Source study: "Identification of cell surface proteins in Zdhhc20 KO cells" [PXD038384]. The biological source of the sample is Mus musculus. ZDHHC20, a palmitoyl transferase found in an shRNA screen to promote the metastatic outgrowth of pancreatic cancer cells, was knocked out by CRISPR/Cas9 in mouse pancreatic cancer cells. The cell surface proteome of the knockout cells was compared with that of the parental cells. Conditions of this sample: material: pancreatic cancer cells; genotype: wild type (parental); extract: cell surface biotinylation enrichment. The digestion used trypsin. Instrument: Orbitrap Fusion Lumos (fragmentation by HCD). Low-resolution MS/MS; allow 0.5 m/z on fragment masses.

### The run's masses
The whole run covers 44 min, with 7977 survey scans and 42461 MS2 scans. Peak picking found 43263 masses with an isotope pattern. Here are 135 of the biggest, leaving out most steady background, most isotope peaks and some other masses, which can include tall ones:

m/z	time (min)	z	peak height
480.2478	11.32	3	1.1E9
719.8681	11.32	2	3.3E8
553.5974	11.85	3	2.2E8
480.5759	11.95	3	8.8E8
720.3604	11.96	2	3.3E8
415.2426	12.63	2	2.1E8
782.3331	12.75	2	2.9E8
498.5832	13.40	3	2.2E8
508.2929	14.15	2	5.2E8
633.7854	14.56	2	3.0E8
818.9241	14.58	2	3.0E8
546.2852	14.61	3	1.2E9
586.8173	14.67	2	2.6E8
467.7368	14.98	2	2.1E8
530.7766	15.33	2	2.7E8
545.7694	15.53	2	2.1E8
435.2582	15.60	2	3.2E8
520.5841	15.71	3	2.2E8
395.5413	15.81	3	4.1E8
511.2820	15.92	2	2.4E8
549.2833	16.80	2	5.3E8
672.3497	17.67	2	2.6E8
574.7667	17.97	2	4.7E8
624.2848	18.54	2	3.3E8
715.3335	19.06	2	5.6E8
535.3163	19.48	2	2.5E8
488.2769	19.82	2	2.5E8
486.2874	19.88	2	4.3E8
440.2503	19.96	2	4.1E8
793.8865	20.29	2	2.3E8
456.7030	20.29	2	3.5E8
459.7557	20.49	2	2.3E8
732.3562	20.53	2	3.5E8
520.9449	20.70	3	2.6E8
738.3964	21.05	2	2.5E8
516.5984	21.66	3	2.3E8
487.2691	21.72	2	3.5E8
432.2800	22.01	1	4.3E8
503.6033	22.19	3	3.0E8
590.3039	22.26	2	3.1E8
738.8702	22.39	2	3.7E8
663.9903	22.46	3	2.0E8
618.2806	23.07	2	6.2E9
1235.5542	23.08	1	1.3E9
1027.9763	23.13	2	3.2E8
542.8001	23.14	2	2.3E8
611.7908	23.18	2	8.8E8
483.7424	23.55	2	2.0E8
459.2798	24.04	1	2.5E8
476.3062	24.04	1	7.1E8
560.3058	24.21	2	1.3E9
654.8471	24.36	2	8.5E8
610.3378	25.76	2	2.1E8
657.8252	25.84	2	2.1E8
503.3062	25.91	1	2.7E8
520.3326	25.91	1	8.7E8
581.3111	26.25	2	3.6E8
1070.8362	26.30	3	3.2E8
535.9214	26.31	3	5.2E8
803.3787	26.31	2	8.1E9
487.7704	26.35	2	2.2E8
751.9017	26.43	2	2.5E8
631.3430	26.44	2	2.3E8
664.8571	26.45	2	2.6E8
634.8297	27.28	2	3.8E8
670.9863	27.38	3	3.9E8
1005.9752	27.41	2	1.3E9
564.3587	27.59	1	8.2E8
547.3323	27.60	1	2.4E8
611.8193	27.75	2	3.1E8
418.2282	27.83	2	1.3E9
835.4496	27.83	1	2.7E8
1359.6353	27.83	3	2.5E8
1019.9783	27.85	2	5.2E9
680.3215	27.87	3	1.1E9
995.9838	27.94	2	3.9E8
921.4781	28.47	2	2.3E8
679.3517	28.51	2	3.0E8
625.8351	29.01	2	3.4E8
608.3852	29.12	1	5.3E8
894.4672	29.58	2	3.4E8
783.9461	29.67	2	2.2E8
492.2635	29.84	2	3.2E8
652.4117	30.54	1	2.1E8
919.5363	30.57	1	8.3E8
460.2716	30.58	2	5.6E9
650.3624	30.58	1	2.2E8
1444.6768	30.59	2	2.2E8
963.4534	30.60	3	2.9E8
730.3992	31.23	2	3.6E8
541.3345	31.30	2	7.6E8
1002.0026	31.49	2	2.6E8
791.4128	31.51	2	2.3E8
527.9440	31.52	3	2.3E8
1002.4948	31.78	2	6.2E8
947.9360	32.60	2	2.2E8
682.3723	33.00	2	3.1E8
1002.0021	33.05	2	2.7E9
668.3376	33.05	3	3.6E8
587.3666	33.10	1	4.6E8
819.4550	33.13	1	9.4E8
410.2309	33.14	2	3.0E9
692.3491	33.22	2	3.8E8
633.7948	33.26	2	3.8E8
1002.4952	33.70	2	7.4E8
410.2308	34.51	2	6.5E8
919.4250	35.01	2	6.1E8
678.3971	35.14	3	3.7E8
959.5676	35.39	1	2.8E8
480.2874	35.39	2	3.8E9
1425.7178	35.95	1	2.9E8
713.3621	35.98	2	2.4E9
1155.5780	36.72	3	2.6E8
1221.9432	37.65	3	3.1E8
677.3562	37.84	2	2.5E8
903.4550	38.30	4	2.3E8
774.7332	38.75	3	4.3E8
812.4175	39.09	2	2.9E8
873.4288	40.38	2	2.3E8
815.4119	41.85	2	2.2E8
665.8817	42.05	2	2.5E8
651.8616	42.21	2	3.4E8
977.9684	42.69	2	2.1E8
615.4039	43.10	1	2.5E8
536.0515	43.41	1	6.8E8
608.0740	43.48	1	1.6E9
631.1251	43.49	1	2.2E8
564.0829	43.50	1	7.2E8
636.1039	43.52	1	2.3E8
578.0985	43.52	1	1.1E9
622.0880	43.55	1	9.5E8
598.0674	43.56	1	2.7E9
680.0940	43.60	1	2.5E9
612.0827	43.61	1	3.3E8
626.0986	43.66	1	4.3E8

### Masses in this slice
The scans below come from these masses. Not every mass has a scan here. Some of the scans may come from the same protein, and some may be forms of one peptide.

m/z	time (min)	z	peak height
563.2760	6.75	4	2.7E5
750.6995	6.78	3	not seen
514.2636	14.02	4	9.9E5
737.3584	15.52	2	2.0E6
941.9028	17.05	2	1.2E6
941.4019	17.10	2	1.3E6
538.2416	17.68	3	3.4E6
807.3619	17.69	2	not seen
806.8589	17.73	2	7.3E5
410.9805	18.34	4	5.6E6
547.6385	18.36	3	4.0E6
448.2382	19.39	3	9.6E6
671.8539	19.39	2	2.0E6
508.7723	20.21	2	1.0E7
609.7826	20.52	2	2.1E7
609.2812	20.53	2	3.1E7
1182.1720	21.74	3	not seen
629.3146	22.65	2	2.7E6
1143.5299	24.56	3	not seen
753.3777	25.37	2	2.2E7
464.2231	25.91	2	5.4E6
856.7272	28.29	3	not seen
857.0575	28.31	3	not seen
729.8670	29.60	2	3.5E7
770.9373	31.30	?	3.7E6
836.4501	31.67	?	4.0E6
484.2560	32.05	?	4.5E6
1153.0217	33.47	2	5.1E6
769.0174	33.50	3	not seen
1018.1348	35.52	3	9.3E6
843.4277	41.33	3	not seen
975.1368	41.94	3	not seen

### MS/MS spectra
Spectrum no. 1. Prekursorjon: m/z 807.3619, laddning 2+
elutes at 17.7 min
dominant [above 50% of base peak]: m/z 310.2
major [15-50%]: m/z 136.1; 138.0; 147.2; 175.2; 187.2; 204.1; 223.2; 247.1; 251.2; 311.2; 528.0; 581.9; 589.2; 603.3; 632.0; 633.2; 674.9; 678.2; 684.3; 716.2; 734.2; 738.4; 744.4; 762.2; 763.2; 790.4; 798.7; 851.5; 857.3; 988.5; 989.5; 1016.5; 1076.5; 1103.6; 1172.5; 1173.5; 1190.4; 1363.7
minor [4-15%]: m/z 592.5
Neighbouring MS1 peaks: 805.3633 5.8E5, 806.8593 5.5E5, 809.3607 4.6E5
What it could be: {"MDTCSSHLNNSIYK as its M+1 isotope": "99%"}
Protein: Proteinase-activated receptor 1 (F2r, P30558)
Assigned peaks: 147.2 y1+, 310.2 y2+, 738.4 y6+, 851.5 y7+, 988.5 y8+, 581.9 y10++, 684.3 y12++, 247.1 b2+, 762.2 b7+, 1103.6 b10+, 1190.4 b11+, 674.9 y12-H2O++, 744.4 b7-H2O+, 1172.5 b11-H2O+, 798.7 precursor-NH3++, 136.1 immonium Y

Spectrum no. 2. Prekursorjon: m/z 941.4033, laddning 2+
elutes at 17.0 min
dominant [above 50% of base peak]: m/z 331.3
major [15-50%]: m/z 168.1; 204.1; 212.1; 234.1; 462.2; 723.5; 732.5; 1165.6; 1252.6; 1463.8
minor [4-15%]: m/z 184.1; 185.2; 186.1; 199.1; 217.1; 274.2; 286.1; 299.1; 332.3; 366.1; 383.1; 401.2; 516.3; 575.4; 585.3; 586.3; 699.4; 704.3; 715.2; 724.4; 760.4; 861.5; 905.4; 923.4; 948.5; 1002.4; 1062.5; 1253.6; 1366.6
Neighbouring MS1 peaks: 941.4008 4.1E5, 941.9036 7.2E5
What it could be: {"ESSDPNSCNSTGQLMPSK": "99%"}
Protein: Proteinase-activated receptor 1 (F2r, P30558)
Assigned peaks: 234.1 y2+, 331.3 y3+, 462.2 y4+, 575.4 y5+, 760.4 y7+, 861.5 y8+, 948.5 y9+, 1062.5 y10+, 1165.6 y11+, 1252.6 y12+, 1366.6 y13+, 1463.8 y14+, 732.5 y14++, 516.3 b5+, 723.5 y14-H2O++, 199.1 b2-H2O+, 286.1 b3-H2O+, 401.2 b4-H2O+, 699.4 b7-H2O+, 1253.6 y12+ iso1

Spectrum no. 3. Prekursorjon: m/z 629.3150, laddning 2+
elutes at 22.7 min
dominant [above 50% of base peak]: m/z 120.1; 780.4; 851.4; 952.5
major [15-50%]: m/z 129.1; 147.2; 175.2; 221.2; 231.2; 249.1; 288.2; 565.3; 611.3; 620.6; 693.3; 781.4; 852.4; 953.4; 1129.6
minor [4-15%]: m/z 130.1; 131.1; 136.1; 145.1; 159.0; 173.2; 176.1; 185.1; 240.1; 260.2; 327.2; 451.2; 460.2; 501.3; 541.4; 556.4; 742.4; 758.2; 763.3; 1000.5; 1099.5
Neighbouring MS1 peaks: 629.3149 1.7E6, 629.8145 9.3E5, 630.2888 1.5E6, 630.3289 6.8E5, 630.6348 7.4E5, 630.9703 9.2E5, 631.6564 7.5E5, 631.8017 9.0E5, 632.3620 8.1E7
What it could be: {"GTFTASQNYLR": "99%"}
Protein: Tumor necrosis factor receptor superfamily member 1A (Tnfrsf1a, P25118)
Assigned peaks: 175.2 y1+, 288.2 y2+, 451.2 y3+, 565.3 y4+, 780.4 y6+, 851.4 y7+, 952.5 y8+, 1099.5 y9+, 159.0 b2+, 763.3 y6-NH3+, 541.4 y9-H2O++, 460.2 b5-H2O+, 693.3 y5+ or b7+, 620.6 precursor-H2O++, 120.1 immonium F, 136.1 immonium Y, 781.4 y6+ iso1, 852.4 y7+ iso1, 953.4 y8+ iso1

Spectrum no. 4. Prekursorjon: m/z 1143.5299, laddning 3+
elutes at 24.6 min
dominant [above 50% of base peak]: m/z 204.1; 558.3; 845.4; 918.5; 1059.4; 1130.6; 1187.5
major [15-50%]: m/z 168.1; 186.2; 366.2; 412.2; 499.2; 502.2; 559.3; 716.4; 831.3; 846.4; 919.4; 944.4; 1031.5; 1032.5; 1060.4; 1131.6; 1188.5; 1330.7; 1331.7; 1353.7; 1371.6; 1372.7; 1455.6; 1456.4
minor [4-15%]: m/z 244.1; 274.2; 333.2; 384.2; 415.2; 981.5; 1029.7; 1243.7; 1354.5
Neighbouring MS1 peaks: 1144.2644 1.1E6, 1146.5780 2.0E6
What it could be: {"REESPMDVDQPSPSAQDTQSIVISDGTPQGEK": "98%"}
Protein: E3 ubiquitin-protein ligase HUWE1 (Huwe1, Q7TMY8)
Assigned peaks: 333.2 y3+, 558.3 y5+, 716.4 y7+, 831.3 y8+, 918.5 y9+, 1031.5 y10+, 1130.6 y11+, 1243.7 y12+, 1330.7 y13+, 1029.7 y20++, 415.2 b3+, 502.2 b4+, 366.2 b6++, 845.4 b7+, 944.4 b8+, 1059.4 b9+, 1187.5 b10+, 1371.6 b12+, 1353.7 b12-H2O+, 559.3 y5+ iso1, 846.4 b7+ iso1, 919.4 y9+ iso1, 1032.5 y10+ iso1, 1060.4 b9+ iso1, 1131.6 y11+ iso1, 1188.5 b10+ iso1, 1331.7 y13+ iso1, 1354.5 b12-H2O+ iso1, 1372.7 b12+ iso1

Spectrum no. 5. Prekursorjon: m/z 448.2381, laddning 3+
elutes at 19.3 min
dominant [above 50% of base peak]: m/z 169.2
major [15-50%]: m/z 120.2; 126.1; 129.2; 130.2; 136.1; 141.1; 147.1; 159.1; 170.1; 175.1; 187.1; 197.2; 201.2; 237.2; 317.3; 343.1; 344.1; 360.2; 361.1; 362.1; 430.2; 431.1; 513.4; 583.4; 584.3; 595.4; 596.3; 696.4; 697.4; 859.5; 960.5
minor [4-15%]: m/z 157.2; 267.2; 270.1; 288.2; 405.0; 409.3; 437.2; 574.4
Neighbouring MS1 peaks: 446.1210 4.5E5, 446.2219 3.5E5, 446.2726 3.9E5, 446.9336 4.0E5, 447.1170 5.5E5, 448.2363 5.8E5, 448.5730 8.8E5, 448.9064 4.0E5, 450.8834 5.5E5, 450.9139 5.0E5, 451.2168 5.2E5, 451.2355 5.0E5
What it could be: {"PVGETYIHEGLK": "99%"}
Protein: Anthrax toxin receptor 2 (Antxr2, Q6DFX2)
Assigned peaks: 147.1 y1+, 317.3 y3+, 159.1 y3++, 583.4 y5+, 696.4 y6+, 859.5 y7+, 430.2 y7++, 960.5 y8+, 197.2 b2+, 129.2 y1-H2O+, 169.2 a2+, 136.1 immonium Y, 584.3 y5+ iso1

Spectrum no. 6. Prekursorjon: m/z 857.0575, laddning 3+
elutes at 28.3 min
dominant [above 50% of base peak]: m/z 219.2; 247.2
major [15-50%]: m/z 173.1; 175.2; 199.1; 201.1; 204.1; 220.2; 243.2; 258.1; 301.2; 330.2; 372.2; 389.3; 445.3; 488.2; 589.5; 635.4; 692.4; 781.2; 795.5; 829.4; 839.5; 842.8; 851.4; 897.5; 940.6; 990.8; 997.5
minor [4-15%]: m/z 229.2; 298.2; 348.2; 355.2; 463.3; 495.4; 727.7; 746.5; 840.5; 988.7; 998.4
What it could be: {"FVESILSN(+0.98)NTTDDHCQEFVNQK": "55%", "FVESILSNN(+0.98)TTDDHCQEFVNQK": "20%", "FVESILSNNTTDDHCQ(+0.98)EFVNQK": "10%", "something unlisted": "15%"}
Positional isomers that this scan does not fully resolve.
Protein: E3 ubiquitin-protein ligase HUWE1 (Huwe1, Q7TMY8)
Assigned peaks for the first candidate: 389.3 y3+, 488.2 y4+, 635.4 y5+, 897.5 y15++, 997.5 y17++, 247.2 b2+, 463.3 b4+, 839.5 b15++, 258.1 y2-NH3+, 372.2 y3-NH3+, 746.5 y6-H2O+, 229.2 b2-H2O+, 445.3 b4-H2O+, 219.2 a2+, 348.2 a3+, 851.4 precursor-H2O+++

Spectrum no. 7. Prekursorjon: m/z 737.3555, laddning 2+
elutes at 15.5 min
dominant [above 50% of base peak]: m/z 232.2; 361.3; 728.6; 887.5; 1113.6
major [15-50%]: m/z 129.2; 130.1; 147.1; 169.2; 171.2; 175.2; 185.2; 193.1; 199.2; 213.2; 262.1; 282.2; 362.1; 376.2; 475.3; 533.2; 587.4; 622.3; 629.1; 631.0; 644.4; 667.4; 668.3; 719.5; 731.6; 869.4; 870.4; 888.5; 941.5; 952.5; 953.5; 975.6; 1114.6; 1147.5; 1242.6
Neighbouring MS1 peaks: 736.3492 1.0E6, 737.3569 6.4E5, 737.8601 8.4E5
What it could be: {"VSLMRPQEGDEGR": "75%", "something unlisted": "25%"}
Protein: Anthrax toxin receptor 2 (Antxr2, Q6DFX2), if the peptide is right
Assigned peaks: 175.2 y1+, 232.2 y2+, 361.3 y3+, 533.2 y5+, 887.5 y8+, 587.4 b5+, 941.5 b8+, 1113.6 b10+, 1242.6 b11+, 869.4 y8-H2O+, 870.4 y8-NH3+, 169.2 b2-H2O+, 282.2 b3-H2O+, 667.4 b6-NH3+, 644.4 y11++ or y6-H2O+, 728.6 precursor-H2O++, 362.1 y3+ iso1, 888.5 y8+ iso1, 1114.6 b10+ iso1

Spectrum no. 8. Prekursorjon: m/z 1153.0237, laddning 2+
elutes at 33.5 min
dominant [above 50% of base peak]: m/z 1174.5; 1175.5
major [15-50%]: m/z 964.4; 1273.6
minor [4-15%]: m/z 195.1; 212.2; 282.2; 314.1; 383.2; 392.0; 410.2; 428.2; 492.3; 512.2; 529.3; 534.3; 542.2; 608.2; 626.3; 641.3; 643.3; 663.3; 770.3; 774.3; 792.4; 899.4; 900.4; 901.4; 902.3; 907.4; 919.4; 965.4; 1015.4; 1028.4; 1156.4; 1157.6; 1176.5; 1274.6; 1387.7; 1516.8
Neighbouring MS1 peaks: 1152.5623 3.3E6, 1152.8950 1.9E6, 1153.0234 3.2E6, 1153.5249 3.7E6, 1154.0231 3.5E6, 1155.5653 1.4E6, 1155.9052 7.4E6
What it could be: {"NPSENTFELVPLGDEEEEEK": "99%"}
Protein: Proteinase-activated receptor 1 (F2r, P30558)
Assigned peaks: 534.3 y4+, 663.3 y5+, 792.4 y6+, 907.4 y7+, 964.4 y8+, 1174.5 y10+, 1273.6 y11+, 212.2 b2+, 428.2 b4+, 542.2 b5+, 643.3 b6+, 919.4 b8+, 774.3 y6-H2O+, 195.1 b2-NH3+, 282.2 b3-NH3+, 410.2 b4-H2O+, 626.3 b6-NH3+, 902.3 b8-NH3+, 1015.4 b9-NH3+, 965.4 y8+ iso1, 1175.5 y10+ iso1, 1274.6 y11+ iso1

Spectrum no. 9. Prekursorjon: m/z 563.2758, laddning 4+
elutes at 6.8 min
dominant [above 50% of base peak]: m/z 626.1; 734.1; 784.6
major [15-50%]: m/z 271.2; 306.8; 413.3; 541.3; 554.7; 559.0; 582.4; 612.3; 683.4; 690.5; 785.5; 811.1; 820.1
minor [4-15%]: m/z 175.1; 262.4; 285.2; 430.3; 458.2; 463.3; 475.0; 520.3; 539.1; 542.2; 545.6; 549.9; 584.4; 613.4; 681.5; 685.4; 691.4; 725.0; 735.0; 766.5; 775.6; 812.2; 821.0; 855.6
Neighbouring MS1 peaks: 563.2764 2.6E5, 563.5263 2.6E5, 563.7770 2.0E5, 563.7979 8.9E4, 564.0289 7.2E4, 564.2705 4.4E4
What it could be: {"RQQQAATSESSNQSETSVRR": "99%"}
Protein: E3 ubiquitin-protein ligase HUWE1 (Huwe1, Q7TMY8)
Assigned peaks: 175.1 y1+, 430.3 y3+, 539.1 y9++, 582.4 y10++, 626.1 y11++, 690.5 y12++, 734.1 y13++, 784.6 y14++, 820.1 y15++, 855.6 y16++, 285.2 b2+, 413.3 b3+, 541.3 b4+, 271.2 b4++, 612.3 b5+, 306.8 b5++, 683.4 b6+, 681.5 y12-H2O++, 725.0 y13-H2O++, 766.5 b7-H2O+, 584.4 a5+, 559.0 precursor-H2O++++, 542.2 b4+ iso1, 613.4 b5+ iso1

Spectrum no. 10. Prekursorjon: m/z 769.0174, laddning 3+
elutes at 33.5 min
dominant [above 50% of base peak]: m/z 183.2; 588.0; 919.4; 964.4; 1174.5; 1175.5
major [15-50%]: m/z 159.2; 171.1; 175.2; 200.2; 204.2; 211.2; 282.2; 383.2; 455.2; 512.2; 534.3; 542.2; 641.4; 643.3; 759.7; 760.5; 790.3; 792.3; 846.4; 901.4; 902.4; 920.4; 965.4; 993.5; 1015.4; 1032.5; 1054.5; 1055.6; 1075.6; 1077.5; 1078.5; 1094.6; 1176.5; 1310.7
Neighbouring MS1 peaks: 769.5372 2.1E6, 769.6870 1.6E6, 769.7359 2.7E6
Same neutral mass as scan 8, in a different charge state and at about the same time. Recurring here: that scan's b5+, b6+, b8+, y4+, y6+, y8+ and y10+.
What it could be: {"NPSENTFELVPLGDEEEEEK": "99%"}
Protein: Proteinase-activated receptor 1 (F2r, P30558)
Assigned peaks: 534.3 y4+, 792.3 y6+, 964.4 y8+, 1077.5 y9+, 1174.5 y10+, 588.0 y10++, 542.2 b5+, 643.3 b6+, 790.3 b7+, 919.4 b8+, 1032.5 b9+, 282.2 b3-NH3+, 901.4 b8-H2O+, 902.4 b8-NH3+, 1015.4 b18++ or b9-NH3+, 920.4 b8+ iso1, 965.4 y8+ iso1, 1078.5 y9+ iso1, 1175.5 y10+ iso1

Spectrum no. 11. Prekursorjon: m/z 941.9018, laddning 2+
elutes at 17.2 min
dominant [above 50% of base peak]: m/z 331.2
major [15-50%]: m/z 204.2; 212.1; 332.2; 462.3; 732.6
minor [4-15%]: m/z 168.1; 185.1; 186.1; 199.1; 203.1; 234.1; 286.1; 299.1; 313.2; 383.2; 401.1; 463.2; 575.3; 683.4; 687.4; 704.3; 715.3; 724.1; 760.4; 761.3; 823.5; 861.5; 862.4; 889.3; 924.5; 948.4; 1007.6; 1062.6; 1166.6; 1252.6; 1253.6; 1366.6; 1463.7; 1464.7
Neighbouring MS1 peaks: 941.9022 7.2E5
What it could be: {"ESSDPNSCNSTGQLMPSK as its M+1 isotope": "99%"}
Protein: Proteinase-activated receptor 1 (F2r, P30558)
Assigned peaks: 234.1 y2+, 331.2 y3+, 462.3 y4+, 575.3 y5+, 760.4 y7+, 861.5 y8+, 948.4 y9+, 1062.6 y10+, 1252.6 y12+, 1366.6 y13+, 1463.7 y14+, 732.6 y14++, 313.2 y3-H2O+, 199.1 b2-H2O+, 286.1 b3-H2O+, 401.1 b4-H2O+, 463.2 y4+ iso1, 862.4 y8+ iso1, 1464.7 y14+ iso1

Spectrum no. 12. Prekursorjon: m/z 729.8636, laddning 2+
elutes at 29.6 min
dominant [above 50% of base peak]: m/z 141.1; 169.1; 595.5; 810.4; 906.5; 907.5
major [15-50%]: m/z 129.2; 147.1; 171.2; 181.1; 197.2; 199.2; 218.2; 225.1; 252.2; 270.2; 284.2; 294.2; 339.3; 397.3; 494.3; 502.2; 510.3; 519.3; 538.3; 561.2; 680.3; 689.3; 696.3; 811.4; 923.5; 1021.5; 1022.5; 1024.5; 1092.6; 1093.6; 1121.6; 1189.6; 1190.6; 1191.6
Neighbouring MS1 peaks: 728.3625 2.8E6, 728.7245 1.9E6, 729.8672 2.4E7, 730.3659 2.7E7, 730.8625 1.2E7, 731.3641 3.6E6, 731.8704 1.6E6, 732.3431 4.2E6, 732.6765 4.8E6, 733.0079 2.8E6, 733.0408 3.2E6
What it could be: {"APTPADPLWYEAK": "99%"}
Protein: Retinoic acid early-inducible protein 1-gamma (Raet1c, O08604)
Assigned peaks: 147.1 y1+, 218.2 y2+, 510.3 y4+, 696.3 y5+, 906.5 y7+, 1021.5 y8+, 1092.6 y9+, 1189.6 y10+, 595.5 y10++, 169.1 b2+, 270.2 b3+, 129.2 y1-H2O+, 502.2 y8-H2O++, 252.2 b3-H2O+, 141.1 a2+, 339.3 a4+, 907.5 y7+ iso1, 1022.5 y8+ iso1

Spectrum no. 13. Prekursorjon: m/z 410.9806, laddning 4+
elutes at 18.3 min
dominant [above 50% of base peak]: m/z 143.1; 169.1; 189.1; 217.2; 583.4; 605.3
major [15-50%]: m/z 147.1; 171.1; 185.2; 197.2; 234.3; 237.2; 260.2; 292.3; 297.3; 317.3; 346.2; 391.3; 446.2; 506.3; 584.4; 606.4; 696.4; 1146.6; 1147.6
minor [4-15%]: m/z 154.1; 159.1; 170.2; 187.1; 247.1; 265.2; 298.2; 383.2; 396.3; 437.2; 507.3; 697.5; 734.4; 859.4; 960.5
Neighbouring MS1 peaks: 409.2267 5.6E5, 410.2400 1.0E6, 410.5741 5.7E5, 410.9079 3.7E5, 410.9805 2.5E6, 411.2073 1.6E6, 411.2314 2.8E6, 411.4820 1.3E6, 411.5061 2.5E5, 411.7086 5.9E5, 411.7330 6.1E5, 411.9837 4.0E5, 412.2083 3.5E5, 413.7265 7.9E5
Relative to scan 5, this peptide measures about 298.20 Da heavier. Recurring here: that scan's y1+, y3+, y3++, y5+, y6+, y7+ and y8+.
What it could be: {"AVKPVGETYIHEGLK": "99%"}
Protein: Anthrax toxin receptor 2 (Antxr2, Q6DFX2)
Assigned peaks: 147.1 y1+, 260.2 y2+, 317.3 y3+, 159.1 y3++, 446.2 y4+, 583.4 y5+, 292.3 y5++, 696.4 y6+, 859.4 y7+, 960.5 y8+, 1146.6 y10+, 171.1 b2+, 396.3 b4+, 143.1 a2+, 584.4 y5+ iso1, 697.5 y6+ iso1, 1147.6 y10+ iso1

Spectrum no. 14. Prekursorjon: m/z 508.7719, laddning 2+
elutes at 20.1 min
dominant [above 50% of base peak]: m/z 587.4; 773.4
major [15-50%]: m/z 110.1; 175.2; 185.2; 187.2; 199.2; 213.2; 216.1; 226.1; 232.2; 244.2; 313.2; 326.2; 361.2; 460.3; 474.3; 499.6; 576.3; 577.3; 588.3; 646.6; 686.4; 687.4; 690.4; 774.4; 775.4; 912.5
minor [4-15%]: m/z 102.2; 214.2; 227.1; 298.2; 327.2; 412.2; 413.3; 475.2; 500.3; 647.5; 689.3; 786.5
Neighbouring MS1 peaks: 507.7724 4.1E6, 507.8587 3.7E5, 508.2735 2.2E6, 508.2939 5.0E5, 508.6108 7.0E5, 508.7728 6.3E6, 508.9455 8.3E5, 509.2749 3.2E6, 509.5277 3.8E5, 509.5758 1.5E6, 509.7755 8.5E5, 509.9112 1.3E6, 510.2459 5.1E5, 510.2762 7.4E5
What it could be: {"NESVLLEGR": "99%"}
Protein: Proteinase-activated receptor 1 (F2r, P30558)
Assigned peaks: 175.2 y1+, 232.2 y2+, 361.2 y3+, 474.3 y4+, 587.4 y5+, 686.4 y6+, 773.4 y7+, 244.2 b2+, 226.1 b2-H2O+, 313.2 b3-H2O+, 412.2 b4-H2O+, 413.3 b4-NH3+, 216.1 a2+, 499.6 precursor-H2O++, 475.2 y4+ iso1, 588.3 y5+ iso1, 774.4 y7+ iso1

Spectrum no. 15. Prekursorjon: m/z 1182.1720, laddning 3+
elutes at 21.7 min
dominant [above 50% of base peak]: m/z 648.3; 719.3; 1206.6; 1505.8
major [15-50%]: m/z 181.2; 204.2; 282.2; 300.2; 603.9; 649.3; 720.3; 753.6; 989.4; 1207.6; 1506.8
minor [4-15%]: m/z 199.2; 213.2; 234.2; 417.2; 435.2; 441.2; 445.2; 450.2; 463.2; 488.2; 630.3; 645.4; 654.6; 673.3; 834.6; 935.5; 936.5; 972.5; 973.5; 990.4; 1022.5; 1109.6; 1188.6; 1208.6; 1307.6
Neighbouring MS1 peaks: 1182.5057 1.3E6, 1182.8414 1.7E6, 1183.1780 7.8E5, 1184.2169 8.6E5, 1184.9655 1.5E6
What it could be: {"TNDSTEQNVSDGTPMPDSYPTTPSSTDAPTSESK": "90%"}
Protein: E3 ubiquitin-protein ligase HUWE1 (Huwe1, Q7TMY8)
Assigned peaks: 234.2 y2+, 450.2 y4+, 719.3 y7+, 935.5 y9+, 1022.5 y10+, 1109.6 y11+, 1206.6 y12+, 603.9 y12++, 1307.6 y13+, 654.6 y13++, 1505.8 y15+, 753.6 y15++, 989.4 b9+, 1188.6 y12-H2O+, 199.2 b2-NH3+, 972.5 b9-NH3+, 630.3 y6-H2O+ or b6-H2O+, 648.3 y6+ or b6+, 720.3 y7+ iso1, 973.5 b9-NH3+ iso1, 990.4 b9+ iso1, 1207.6 y12+ iso1, 1506.8 y15+ iso1

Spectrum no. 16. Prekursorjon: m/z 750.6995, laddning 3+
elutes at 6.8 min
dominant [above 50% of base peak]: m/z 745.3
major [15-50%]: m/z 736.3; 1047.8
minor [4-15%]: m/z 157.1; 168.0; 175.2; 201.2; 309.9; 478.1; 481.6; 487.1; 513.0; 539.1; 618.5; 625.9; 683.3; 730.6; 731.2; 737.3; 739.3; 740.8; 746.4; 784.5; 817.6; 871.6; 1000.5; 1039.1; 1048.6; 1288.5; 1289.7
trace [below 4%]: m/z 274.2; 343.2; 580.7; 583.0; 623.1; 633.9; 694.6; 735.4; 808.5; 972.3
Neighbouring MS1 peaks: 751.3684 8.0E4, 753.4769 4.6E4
The same neutral mass as scan 9, in a different charge state and at about the same time. Recurring here: scan 9's b6+, y1+, y9++ and y11++.
What it could be: {"RQQQAATSESSNQSETSVRR": "90%"}
Protein: E3 ubiquitin-protein ligase HUWE1 (Huwe1, Q7TMY8)
Assigned peaks: 175.2 y1+, 618.5 y5+, 309.9 y5++, 539.1 y9++, 625.9 y11++, 1047.8 y19++, 683.3 b6+, 871.6 b8+, 1000.5 b9+, 1288.5 b12+, 157.1 y1-H2O+, 1289.7 b12+ iso1

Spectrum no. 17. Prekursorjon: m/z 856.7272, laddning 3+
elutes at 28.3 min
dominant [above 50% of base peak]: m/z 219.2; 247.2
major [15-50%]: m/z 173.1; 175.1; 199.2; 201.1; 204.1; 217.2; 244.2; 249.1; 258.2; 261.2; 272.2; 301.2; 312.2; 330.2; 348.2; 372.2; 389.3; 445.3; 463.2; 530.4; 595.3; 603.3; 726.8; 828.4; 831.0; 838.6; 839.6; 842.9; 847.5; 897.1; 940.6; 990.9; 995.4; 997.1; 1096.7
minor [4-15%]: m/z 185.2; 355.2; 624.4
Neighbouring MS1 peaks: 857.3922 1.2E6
What it could be: {"FVESILSNNTTDDHCQEFVNQK": "99%"}
Protein: E3 ubiquitin-protein ligase HUWE1 (Huwe1, Q7TMY8)
Assigned peaks: 389.3 y3+, 995.4 y8+, 624.4 y10++, 897.1 y15++, 940.6 y16++, 997.1 y17++, 247.2 b2+, 463.2 b4+, 258.2 y2-NH3+, 372.2 y3-NH3+, 445.3 b4-H2O+, 219.2 a2+, 348.2 a3+

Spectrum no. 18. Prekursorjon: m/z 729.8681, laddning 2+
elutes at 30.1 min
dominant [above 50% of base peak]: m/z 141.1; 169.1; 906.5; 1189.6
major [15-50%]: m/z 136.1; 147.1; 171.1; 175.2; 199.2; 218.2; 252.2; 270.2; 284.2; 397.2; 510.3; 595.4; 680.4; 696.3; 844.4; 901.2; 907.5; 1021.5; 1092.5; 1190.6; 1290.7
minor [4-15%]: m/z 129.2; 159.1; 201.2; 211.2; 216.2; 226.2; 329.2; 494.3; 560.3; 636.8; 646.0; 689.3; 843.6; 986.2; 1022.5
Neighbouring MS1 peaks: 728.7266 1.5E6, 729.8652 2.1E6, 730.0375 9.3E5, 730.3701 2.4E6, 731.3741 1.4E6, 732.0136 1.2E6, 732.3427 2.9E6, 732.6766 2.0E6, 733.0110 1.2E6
Same precursor as scan 12. Shared peaks include that scan's y2+, y4+, y5+, y7+, y8+, y9+, y10+ and y10++.
What it could be: {"APTPADPLWYEAK": "99%"}
Protein: Retinoic acid early-inducible protein 1-gamma (Raet1c, O08604)
Assigned peaks: 147.1 y1+, 218.2 y2+, 510.3 y4+, 696.3 y5+, 906.5 y7+, 1021.5 y8+, 1092.5 y9+, 1189.6 y10+, 595.4 y10++, 1290.7 y11+, 646.0 y11++, 169.1 b2+, 270.2 b3+, 129.2 y1-H2O+, 201.2 y2-NH3+, 329.2 y3-H2O+, 636.8 y11-H2O++, 252.2 b3-H2O+, 141.1 a2+, 136.1 immonium Y, 159.1 immonium W, 907.5 y7+ iso1, 1022.5 y8+ iso1, 1190.6 y10+ iso1

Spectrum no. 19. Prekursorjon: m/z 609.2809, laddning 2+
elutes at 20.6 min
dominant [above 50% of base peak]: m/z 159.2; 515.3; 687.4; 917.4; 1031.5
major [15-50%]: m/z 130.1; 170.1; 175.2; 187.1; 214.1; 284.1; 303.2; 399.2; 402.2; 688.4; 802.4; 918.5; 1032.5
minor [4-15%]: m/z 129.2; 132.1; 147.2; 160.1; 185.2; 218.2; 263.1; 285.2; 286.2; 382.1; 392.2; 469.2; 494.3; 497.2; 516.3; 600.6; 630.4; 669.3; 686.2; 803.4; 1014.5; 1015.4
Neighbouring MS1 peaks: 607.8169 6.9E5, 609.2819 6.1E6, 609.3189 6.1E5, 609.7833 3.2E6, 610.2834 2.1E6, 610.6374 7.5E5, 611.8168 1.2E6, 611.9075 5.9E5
What it could be: {"WNDDGDLVQR": "99%"}
Protein: Retinoic acid early-inducible protein 1-gamma (Raet1c, O08604)
Assigned peaks: 175.2 y1+, 303.2 y2+, 402.2 y3+, 515.3 y4+, 630.4 y5+, 687.4 y6+, 802.4 y7+, 917.4 y8+, 1031.5 y9+, 286.2 y2-NH3+, 669.3 y6-H2O+, 1014.5 y9-NH3+, 284.1 b2-NH3+, 399.2 b3-NH3+, 686.2 b6-NH3+, 600.6 precursor-H2O++, 516.3 y4+ iso1, 688.4 y6+ iso1, 803.4 y7+ iso1, 918.5 y8+ iso1, 1015.4 y9-NH3+ iso1, 1032.5 y9+ iso1

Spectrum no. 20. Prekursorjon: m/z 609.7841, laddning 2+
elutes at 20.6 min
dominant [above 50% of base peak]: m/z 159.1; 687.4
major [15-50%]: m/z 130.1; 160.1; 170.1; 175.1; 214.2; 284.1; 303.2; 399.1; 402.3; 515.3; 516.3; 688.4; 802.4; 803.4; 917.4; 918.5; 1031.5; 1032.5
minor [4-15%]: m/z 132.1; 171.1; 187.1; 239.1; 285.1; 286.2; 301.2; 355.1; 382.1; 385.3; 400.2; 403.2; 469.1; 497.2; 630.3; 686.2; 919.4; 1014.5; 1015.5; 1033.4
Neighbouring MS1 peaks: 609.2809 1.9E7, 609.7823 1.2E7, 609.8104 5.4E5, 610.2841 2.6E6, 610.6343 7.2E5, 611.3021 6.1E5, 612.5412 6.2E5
What it could be: {"WNDDGDLVQR as its M+1 isotope": "99%"}
Protein: Retinoic acid early-inducible protein 1-gamma (Raet1c, O08604)
Assigned peaks: 175.1 y1+, 303.2 y2+, 402.3 y3+, 515.3 y4+, 630.3 y5+, 687.4 y6+, 802.4 y7+, 917.4 y8+, 1031.5 y9+, 301.2 b2+, 286.2 y2-NH3+, 385.3 y3-NH3+, 1014.5 y9-NH3+, 284.1 b2-NH3+, 399.1 b3-NH3+, 686.2 b6-NH3+, 688.4 y6+ iso1, 803.4 y7+ iso1, 1032.5 y9+ iso1

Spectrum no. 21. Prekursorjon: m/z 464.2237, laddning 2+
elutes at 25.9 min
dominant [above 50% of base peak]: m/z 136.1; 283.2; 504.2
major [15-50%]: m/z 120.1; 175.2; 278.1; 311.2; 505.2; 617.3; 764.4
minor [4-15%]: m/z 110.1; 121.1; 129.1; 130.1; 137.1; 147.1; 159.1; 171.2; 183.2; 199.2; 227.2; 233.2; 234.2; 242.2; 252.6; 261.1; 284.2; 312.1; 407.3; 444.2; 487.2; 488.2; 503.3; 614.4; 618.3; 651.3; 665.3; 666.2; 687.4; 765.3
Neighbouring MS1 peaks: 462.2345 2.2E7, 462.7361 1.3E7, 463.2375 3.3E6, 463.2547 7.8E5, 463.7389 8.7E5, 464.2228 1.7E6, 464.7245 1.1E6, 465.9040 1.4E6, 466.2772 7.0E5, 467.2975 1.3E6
What it could be: {"YFIPECR": "99%"}
Protein: Retinoic acid early-inducible protein 1-gamma (Raet1c, O08604)
Assigned peaks: 175.2 y1+, 278.1 y2+, 407.3 y3+, 504.2 y4+, 252.6 y4++, 617.3 y5+, 764.4 y6+, 311.2 b2+, 261.1 y2-NH3+, 487.2 y4-NH3+, 503.3 b4-H2O+, 283.2 a2+, 120.1 immonium F, 488.2 y4-NH3+ iso1, 505.2 y4+ iso1, 618.3 y5+ iso1, 765.3 y6+ iso1

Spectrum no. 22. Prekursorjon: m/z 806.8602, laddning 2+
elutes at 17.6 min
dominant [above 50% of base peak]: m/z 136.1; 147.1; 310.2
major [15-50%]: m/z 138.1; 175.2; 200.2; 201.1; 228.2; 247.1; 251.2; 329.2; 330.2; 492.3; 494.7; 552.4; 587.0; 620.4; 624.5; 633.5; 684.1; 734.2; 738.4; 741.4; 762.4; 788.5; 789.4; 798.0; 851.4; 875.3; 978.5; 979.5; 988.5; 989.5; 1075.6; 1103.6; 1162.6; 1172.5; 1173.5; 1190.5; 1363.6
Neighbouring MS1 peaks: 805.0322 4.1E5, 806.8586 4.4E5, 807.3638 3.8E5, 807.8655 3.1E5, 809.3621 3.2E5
What it could be: {"MDTCSSHLNNSIYK": "99%"}
Protein: Proteinase-activated receptor 1 (F2r, P30558)
Assigned peaks: 147.1 y1+, 310.2 y2+, 624.5 y5+, 738.4 y6+, 851.4 y7+, 988.5 y8+, 494.7 y8++, 1075.6 y9+, 1162.6 y10+, 633.5 y11++, 684.1 y12++, 741.4 y13++, 247.1 b2+, 762.4 b7+, 875.3 b8+, 1103.6 b10+, 552.4 b10++, 1190.5 b11+, 1172.5 b11-H2O+, 798.0 precursor-H2O++, 136.1 immonium Y

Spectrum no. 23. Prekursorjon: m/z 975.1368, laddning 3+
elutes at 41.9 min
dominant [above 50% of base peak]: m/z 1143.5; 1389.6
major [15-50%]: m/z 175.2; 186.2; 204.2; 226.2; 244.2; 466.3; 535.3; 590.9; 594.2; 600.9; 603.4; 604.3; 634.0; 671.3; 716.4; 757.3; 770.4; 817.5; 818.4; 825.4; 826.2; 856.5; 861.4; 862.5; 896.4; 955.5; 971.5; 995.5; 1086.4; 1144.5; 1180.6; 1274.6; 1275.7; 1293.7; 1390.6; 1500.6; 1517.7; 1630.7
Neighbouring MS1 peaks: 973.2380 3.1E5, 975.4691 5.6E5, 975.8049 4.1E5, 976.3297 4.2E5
What it could be: {"PKPGGTTQEVGQLLQDMGDDVYQQYR": "99%"}
Protein: E3 ubiquitin-protein ligase HUWE1 (Huwe1, Q7TMY8)
Assigned peaks: 175.2 y1+, 466.3 y3+, 594.2 y4+, 757.3 y5+, 856.5 y6+, 971.5 y7+, 1086.4 y8+, 1143.5 y9+, 1274.6 y10+, 1389.6 y11+, 1517.7 y12+, 1630.7 y13+, 226.2 b2+, 896.4 b9+, 995.5 b10+, 1180.6 b12+, 590.9 b12++, 1293.7 b13+, 825.4 b16++, 1500.6 y12-NH3+, 1144.5 y9+ iso1, 1390.6 y11+ iso1

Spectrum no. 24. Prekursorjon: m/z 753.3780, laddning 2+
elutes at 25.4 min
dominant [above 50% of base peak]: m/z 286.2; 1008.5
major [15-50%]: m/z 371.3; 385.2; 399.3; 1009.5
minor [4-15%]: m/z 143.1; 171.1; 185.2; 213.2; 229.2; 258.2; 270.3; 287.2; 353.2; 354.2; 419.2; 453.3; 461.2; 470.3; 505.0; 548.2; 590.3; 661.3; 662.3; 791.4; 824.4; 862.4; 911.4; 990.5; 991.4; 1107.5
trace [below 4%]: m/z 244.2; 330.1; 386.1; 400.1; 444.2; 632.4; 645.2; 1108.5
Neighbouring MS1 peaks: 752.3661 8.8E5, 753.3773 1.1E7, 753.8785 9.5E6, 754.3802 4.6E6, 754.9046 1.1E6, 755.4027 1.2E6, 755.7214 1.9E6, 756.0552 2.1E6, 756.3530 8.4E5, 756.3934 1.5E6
What it could be: {"LDGLVPSYAENEAK": "99%"}
Protein: Anthrax toxin receptor 2 (Antxr2, Q6DFX2)
Assigned peaks: 461.2 y4+, 590.3 y5+, 661.3 y6+, 824.4 y7+, 911.4 y8+, 1008.5 y9+, 1107.5 y10+, 229.2 b2+, 286.2 b3+, 399.3 b4+, 330.1 y3-NH3+, 444.2 y4-NH3+, 990.5 y9-H2O+, 991.4 y9-NH3+, 258.2 a3+, 371.3 a4+, 470.3 a5+, 400.1 b4+ iso1, 1009.5 y9+ iso1, 1108.5 y10+ iso1

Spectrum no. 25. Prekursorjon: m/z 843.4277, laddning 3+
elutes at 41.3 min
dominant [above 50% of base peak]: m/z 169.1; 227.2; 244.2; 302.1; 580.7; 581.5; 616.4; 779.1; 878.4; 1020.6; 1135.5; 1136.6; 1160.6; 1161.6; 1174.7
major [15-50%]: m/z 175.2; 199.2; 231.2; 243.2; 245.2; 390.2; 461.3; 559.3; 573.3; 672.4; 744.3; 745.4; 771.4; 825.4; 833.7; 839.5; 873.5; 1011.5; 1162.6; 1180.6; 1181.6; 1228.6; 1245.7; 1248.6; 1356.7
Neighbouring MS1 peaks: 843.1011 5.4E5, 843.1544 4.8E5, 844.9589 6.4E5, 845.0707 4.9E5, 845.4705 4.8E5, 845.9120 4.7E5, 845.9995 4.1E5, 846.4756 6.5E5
What it could be: {"SRSLGASVYCVGVLDFEQAQLER as its M+1 isotope": "90%"}
Protein: Anthrax toxin receptor 2 (Antxr2, Q6DFX2)
Assigned peaks: 175.2 y1+, 616.4 y5+, 744.3 y6+, 873.5 y7+, 1020.6 y8+, 1135.5 y9+, 1248.6 y10+, 244.2 b2+, 461.3 b9++, 1180.6 b12+, 227.2 b2-NH3+, 1136.6 y9+ iso1, 1181.6 b12+ iso1

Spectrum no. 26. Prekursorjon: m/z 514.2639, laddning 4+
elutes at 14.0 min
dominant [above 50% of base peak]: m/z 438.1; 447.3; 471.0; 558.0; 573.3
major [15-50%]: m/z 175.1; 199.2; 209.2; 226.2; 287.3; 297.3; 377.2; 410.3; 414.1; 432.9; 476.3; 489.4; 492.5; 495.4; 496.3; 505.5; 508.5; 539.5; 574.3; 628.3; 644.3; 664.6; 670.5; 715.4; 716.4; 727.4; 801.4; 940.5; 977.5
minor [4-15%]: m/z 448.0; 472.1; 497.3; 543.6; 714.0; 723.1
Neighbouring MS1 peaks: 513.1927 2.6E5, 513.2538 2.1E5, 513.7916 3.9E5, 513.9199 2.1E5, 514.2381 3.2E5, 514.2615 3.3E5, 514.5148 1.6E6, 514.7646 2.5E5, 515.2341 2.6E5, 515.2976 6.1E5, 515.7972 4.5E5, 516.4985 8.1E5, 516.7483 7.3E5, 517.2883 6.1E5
What it could be: {"HASSGSTVHIHPQAAPVVCR": "99%"}
Protein: E3 ubiquitin-protein ligase HUWE1 (Huwe1, Q7TMY8)
Assigned peaks: 175.1 y1+, 377.2 y3+, 476.3 y4+, 573.3 y5+, 287.3 y5++, 644.3 y6+, 715.4 y7+, 940.5 y9+, 539.5 y10++, 664.6 y12++, 714.0 y13++, 209.2 b2+, 628.3 b7+, 727.4 b8+, 432.9 b9++, 977.5 b10+, 489.4 b10++, 558.0 b11++, 670.5 b13++, 447.3 b13+++, 471.0 y9++ or b14+++, 574.3 y5+ iso1, 716.4 y7+ iso1

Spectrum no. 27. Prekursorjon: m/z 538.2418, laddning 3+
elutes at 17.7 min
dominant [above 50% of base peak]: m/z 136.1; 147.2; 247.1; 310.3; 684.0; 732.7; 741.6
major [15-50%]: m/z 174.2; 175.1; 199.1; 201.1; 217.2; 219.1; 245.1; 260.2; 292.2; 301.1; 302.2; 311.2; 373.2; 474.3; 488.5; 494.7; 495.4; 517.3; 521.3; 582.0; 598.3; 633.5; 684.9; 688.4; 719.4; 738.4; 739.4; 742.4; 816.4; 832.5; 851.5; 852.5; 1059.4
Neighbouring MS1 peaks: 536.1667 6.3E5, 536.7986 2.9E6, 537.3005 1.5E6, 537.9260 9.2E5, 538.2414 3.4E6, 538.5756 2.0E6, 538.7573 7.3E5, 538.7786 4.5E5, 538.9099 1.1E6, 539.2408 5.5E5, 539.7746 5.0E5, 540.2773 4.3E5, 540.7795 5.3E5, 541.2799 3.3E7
Same neutral mass as scan 22, in a different charge state and at about the same time. Recurring here: scan 22's b2+, y1+, y2+, y6+, y7+, y11++, y12++ and y13++.
What it could be: {"MDTCSSHLNNSIYK": "99%"}
Protein: Proteinase-activated receptor 1 (F2r, P30558)
Assigned peaks: 147.2 y1+, 310.3 y2+, 738.4 y6+, 851.5 y7+, 582.0 y10++, 633.5 y11++, 684.0 y12++, 741.6 y13++, 247.1 b2+, 495.4 b9++, 292.2 y2-H2O+, 219.1 a2+, 494.7 y8++ or y13+++, 136.1 immonium Y, 739.4 y6+ iso1, 852.5 y7+ iso1

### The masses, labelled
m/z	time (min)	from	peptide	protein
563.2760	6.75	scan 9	RQQQAATSESSNQSETSVRR	Huwe1
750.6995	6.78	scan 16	RQQQAATSESSNQSETSVRR	Huwe1
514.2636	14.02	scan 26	HASSGSTVHIHPQAAPVVCR	Huwe1
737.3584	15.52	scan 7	VSLMRPQEGDEGR (uncertain)	Antxr2, if the peptide is right
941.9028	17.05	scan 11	ESSDPNSCNSTGQLMPSK as its M+1 isotope	F2r
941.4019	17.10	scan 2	ESSDPNSCNSTGQLMPSK	F2r
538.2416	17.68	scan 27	MDTCSSHLNNSIYK	F2r
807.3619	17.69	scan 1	MDTCSSHLNNSIYK as its M+1 isotope	F2r
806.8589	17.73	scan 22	MDTCSSHLNNSIYK	F2r
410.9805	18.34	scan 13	AVKPVGETYIHEGLK	Antxr2
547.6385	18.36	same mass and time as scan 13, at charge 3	AVKPVGETYIHEGLK	Antxr2
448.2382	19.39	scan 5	PVGETYIHEGLK	Antxr2
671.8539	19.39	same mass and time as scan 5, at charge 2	PVGETYIHEGLK	Antxr2
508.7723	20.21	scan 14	NESVLLEGR	F2r
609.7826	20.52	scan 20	WNDDGDLVQR as its M+1 isotope	Raet1c
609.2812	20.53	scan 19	WNDDGDLVQR	Raet1c
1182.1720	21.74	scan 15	TNDSTEQNVSDGTPMPDSYPTTPSSTDAPTSESK	Huwe1
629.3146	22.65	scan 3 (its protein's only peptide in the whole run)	GTFTASQNYLR	Tnfrsf1a (rests on one peptide)
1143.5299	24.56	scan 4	REESPMDVDQPSPSAQDTQSIVISDGTPQGEK	Huwe1
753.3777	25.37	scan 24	LDGLVPSYAENEAK	Antxr2
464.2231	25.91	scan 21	YFIPECR	Raet1c
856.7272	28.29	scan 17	FVESILSNNTTDDHCQEFVNQK	Huwe1
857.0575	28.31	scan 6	FVESILSN(+0.98)NTTDDHCQEFVNQK (site uncertain)	Huwe1
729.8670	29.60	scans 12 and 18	APTPADPLWYEAK	Raet1c
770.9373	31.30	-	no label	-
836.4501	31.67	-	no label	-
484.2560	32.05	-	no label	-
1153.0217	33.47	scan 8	NPSENTFELVPLGDEEEEEK	F2r
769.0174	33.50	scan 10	NPSENTFELVPLGDEEEEEK	F2r
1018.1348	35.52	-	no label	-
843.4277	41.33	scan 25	SRSLGASVYCVGVLDFEQAQLER as its M+1 isotope	Antxr2
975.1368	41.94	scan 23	PKPGGTTQEVGQLLQDMGDDVYQQYR	Huwe1

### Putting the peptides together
- Scans 1, 2, 8, 10, 11, 14, 22 and 27: 4 peptides of Proteinase-activated receptor 1 (F2r, P30558). These scans cover residues 47-75 and 395-426 of its 430 residues.
- Scans 4, 6, 9, 15, 16, 17, 23 and 26: 6 peptides of E3 ubiquitin-protein ligase HUWE1 (Huwe1, Q7TMY8). These scans cover residues 776-797, 1967-1992, 2726-2759, 3315-3334 and 3788-3838 of its 4377 residues.
- Scans 5, 13, 24 and 25: 4 peptides of Anthrax toxin receptor 2 (Antxr2, Q6DFX2). These scans cover residues 111-125, 151-164 and 166-188 of its 487 residues. Scan 7 may belong here too.
- Scans 12, 18, 19, 20 and 21: 3 peptides of Retinoic acid early-inducible protein 1-gamma (Raet1c, O08604). These scans cover residues 43-55, 173-182 and 185-191 of its 253 residues.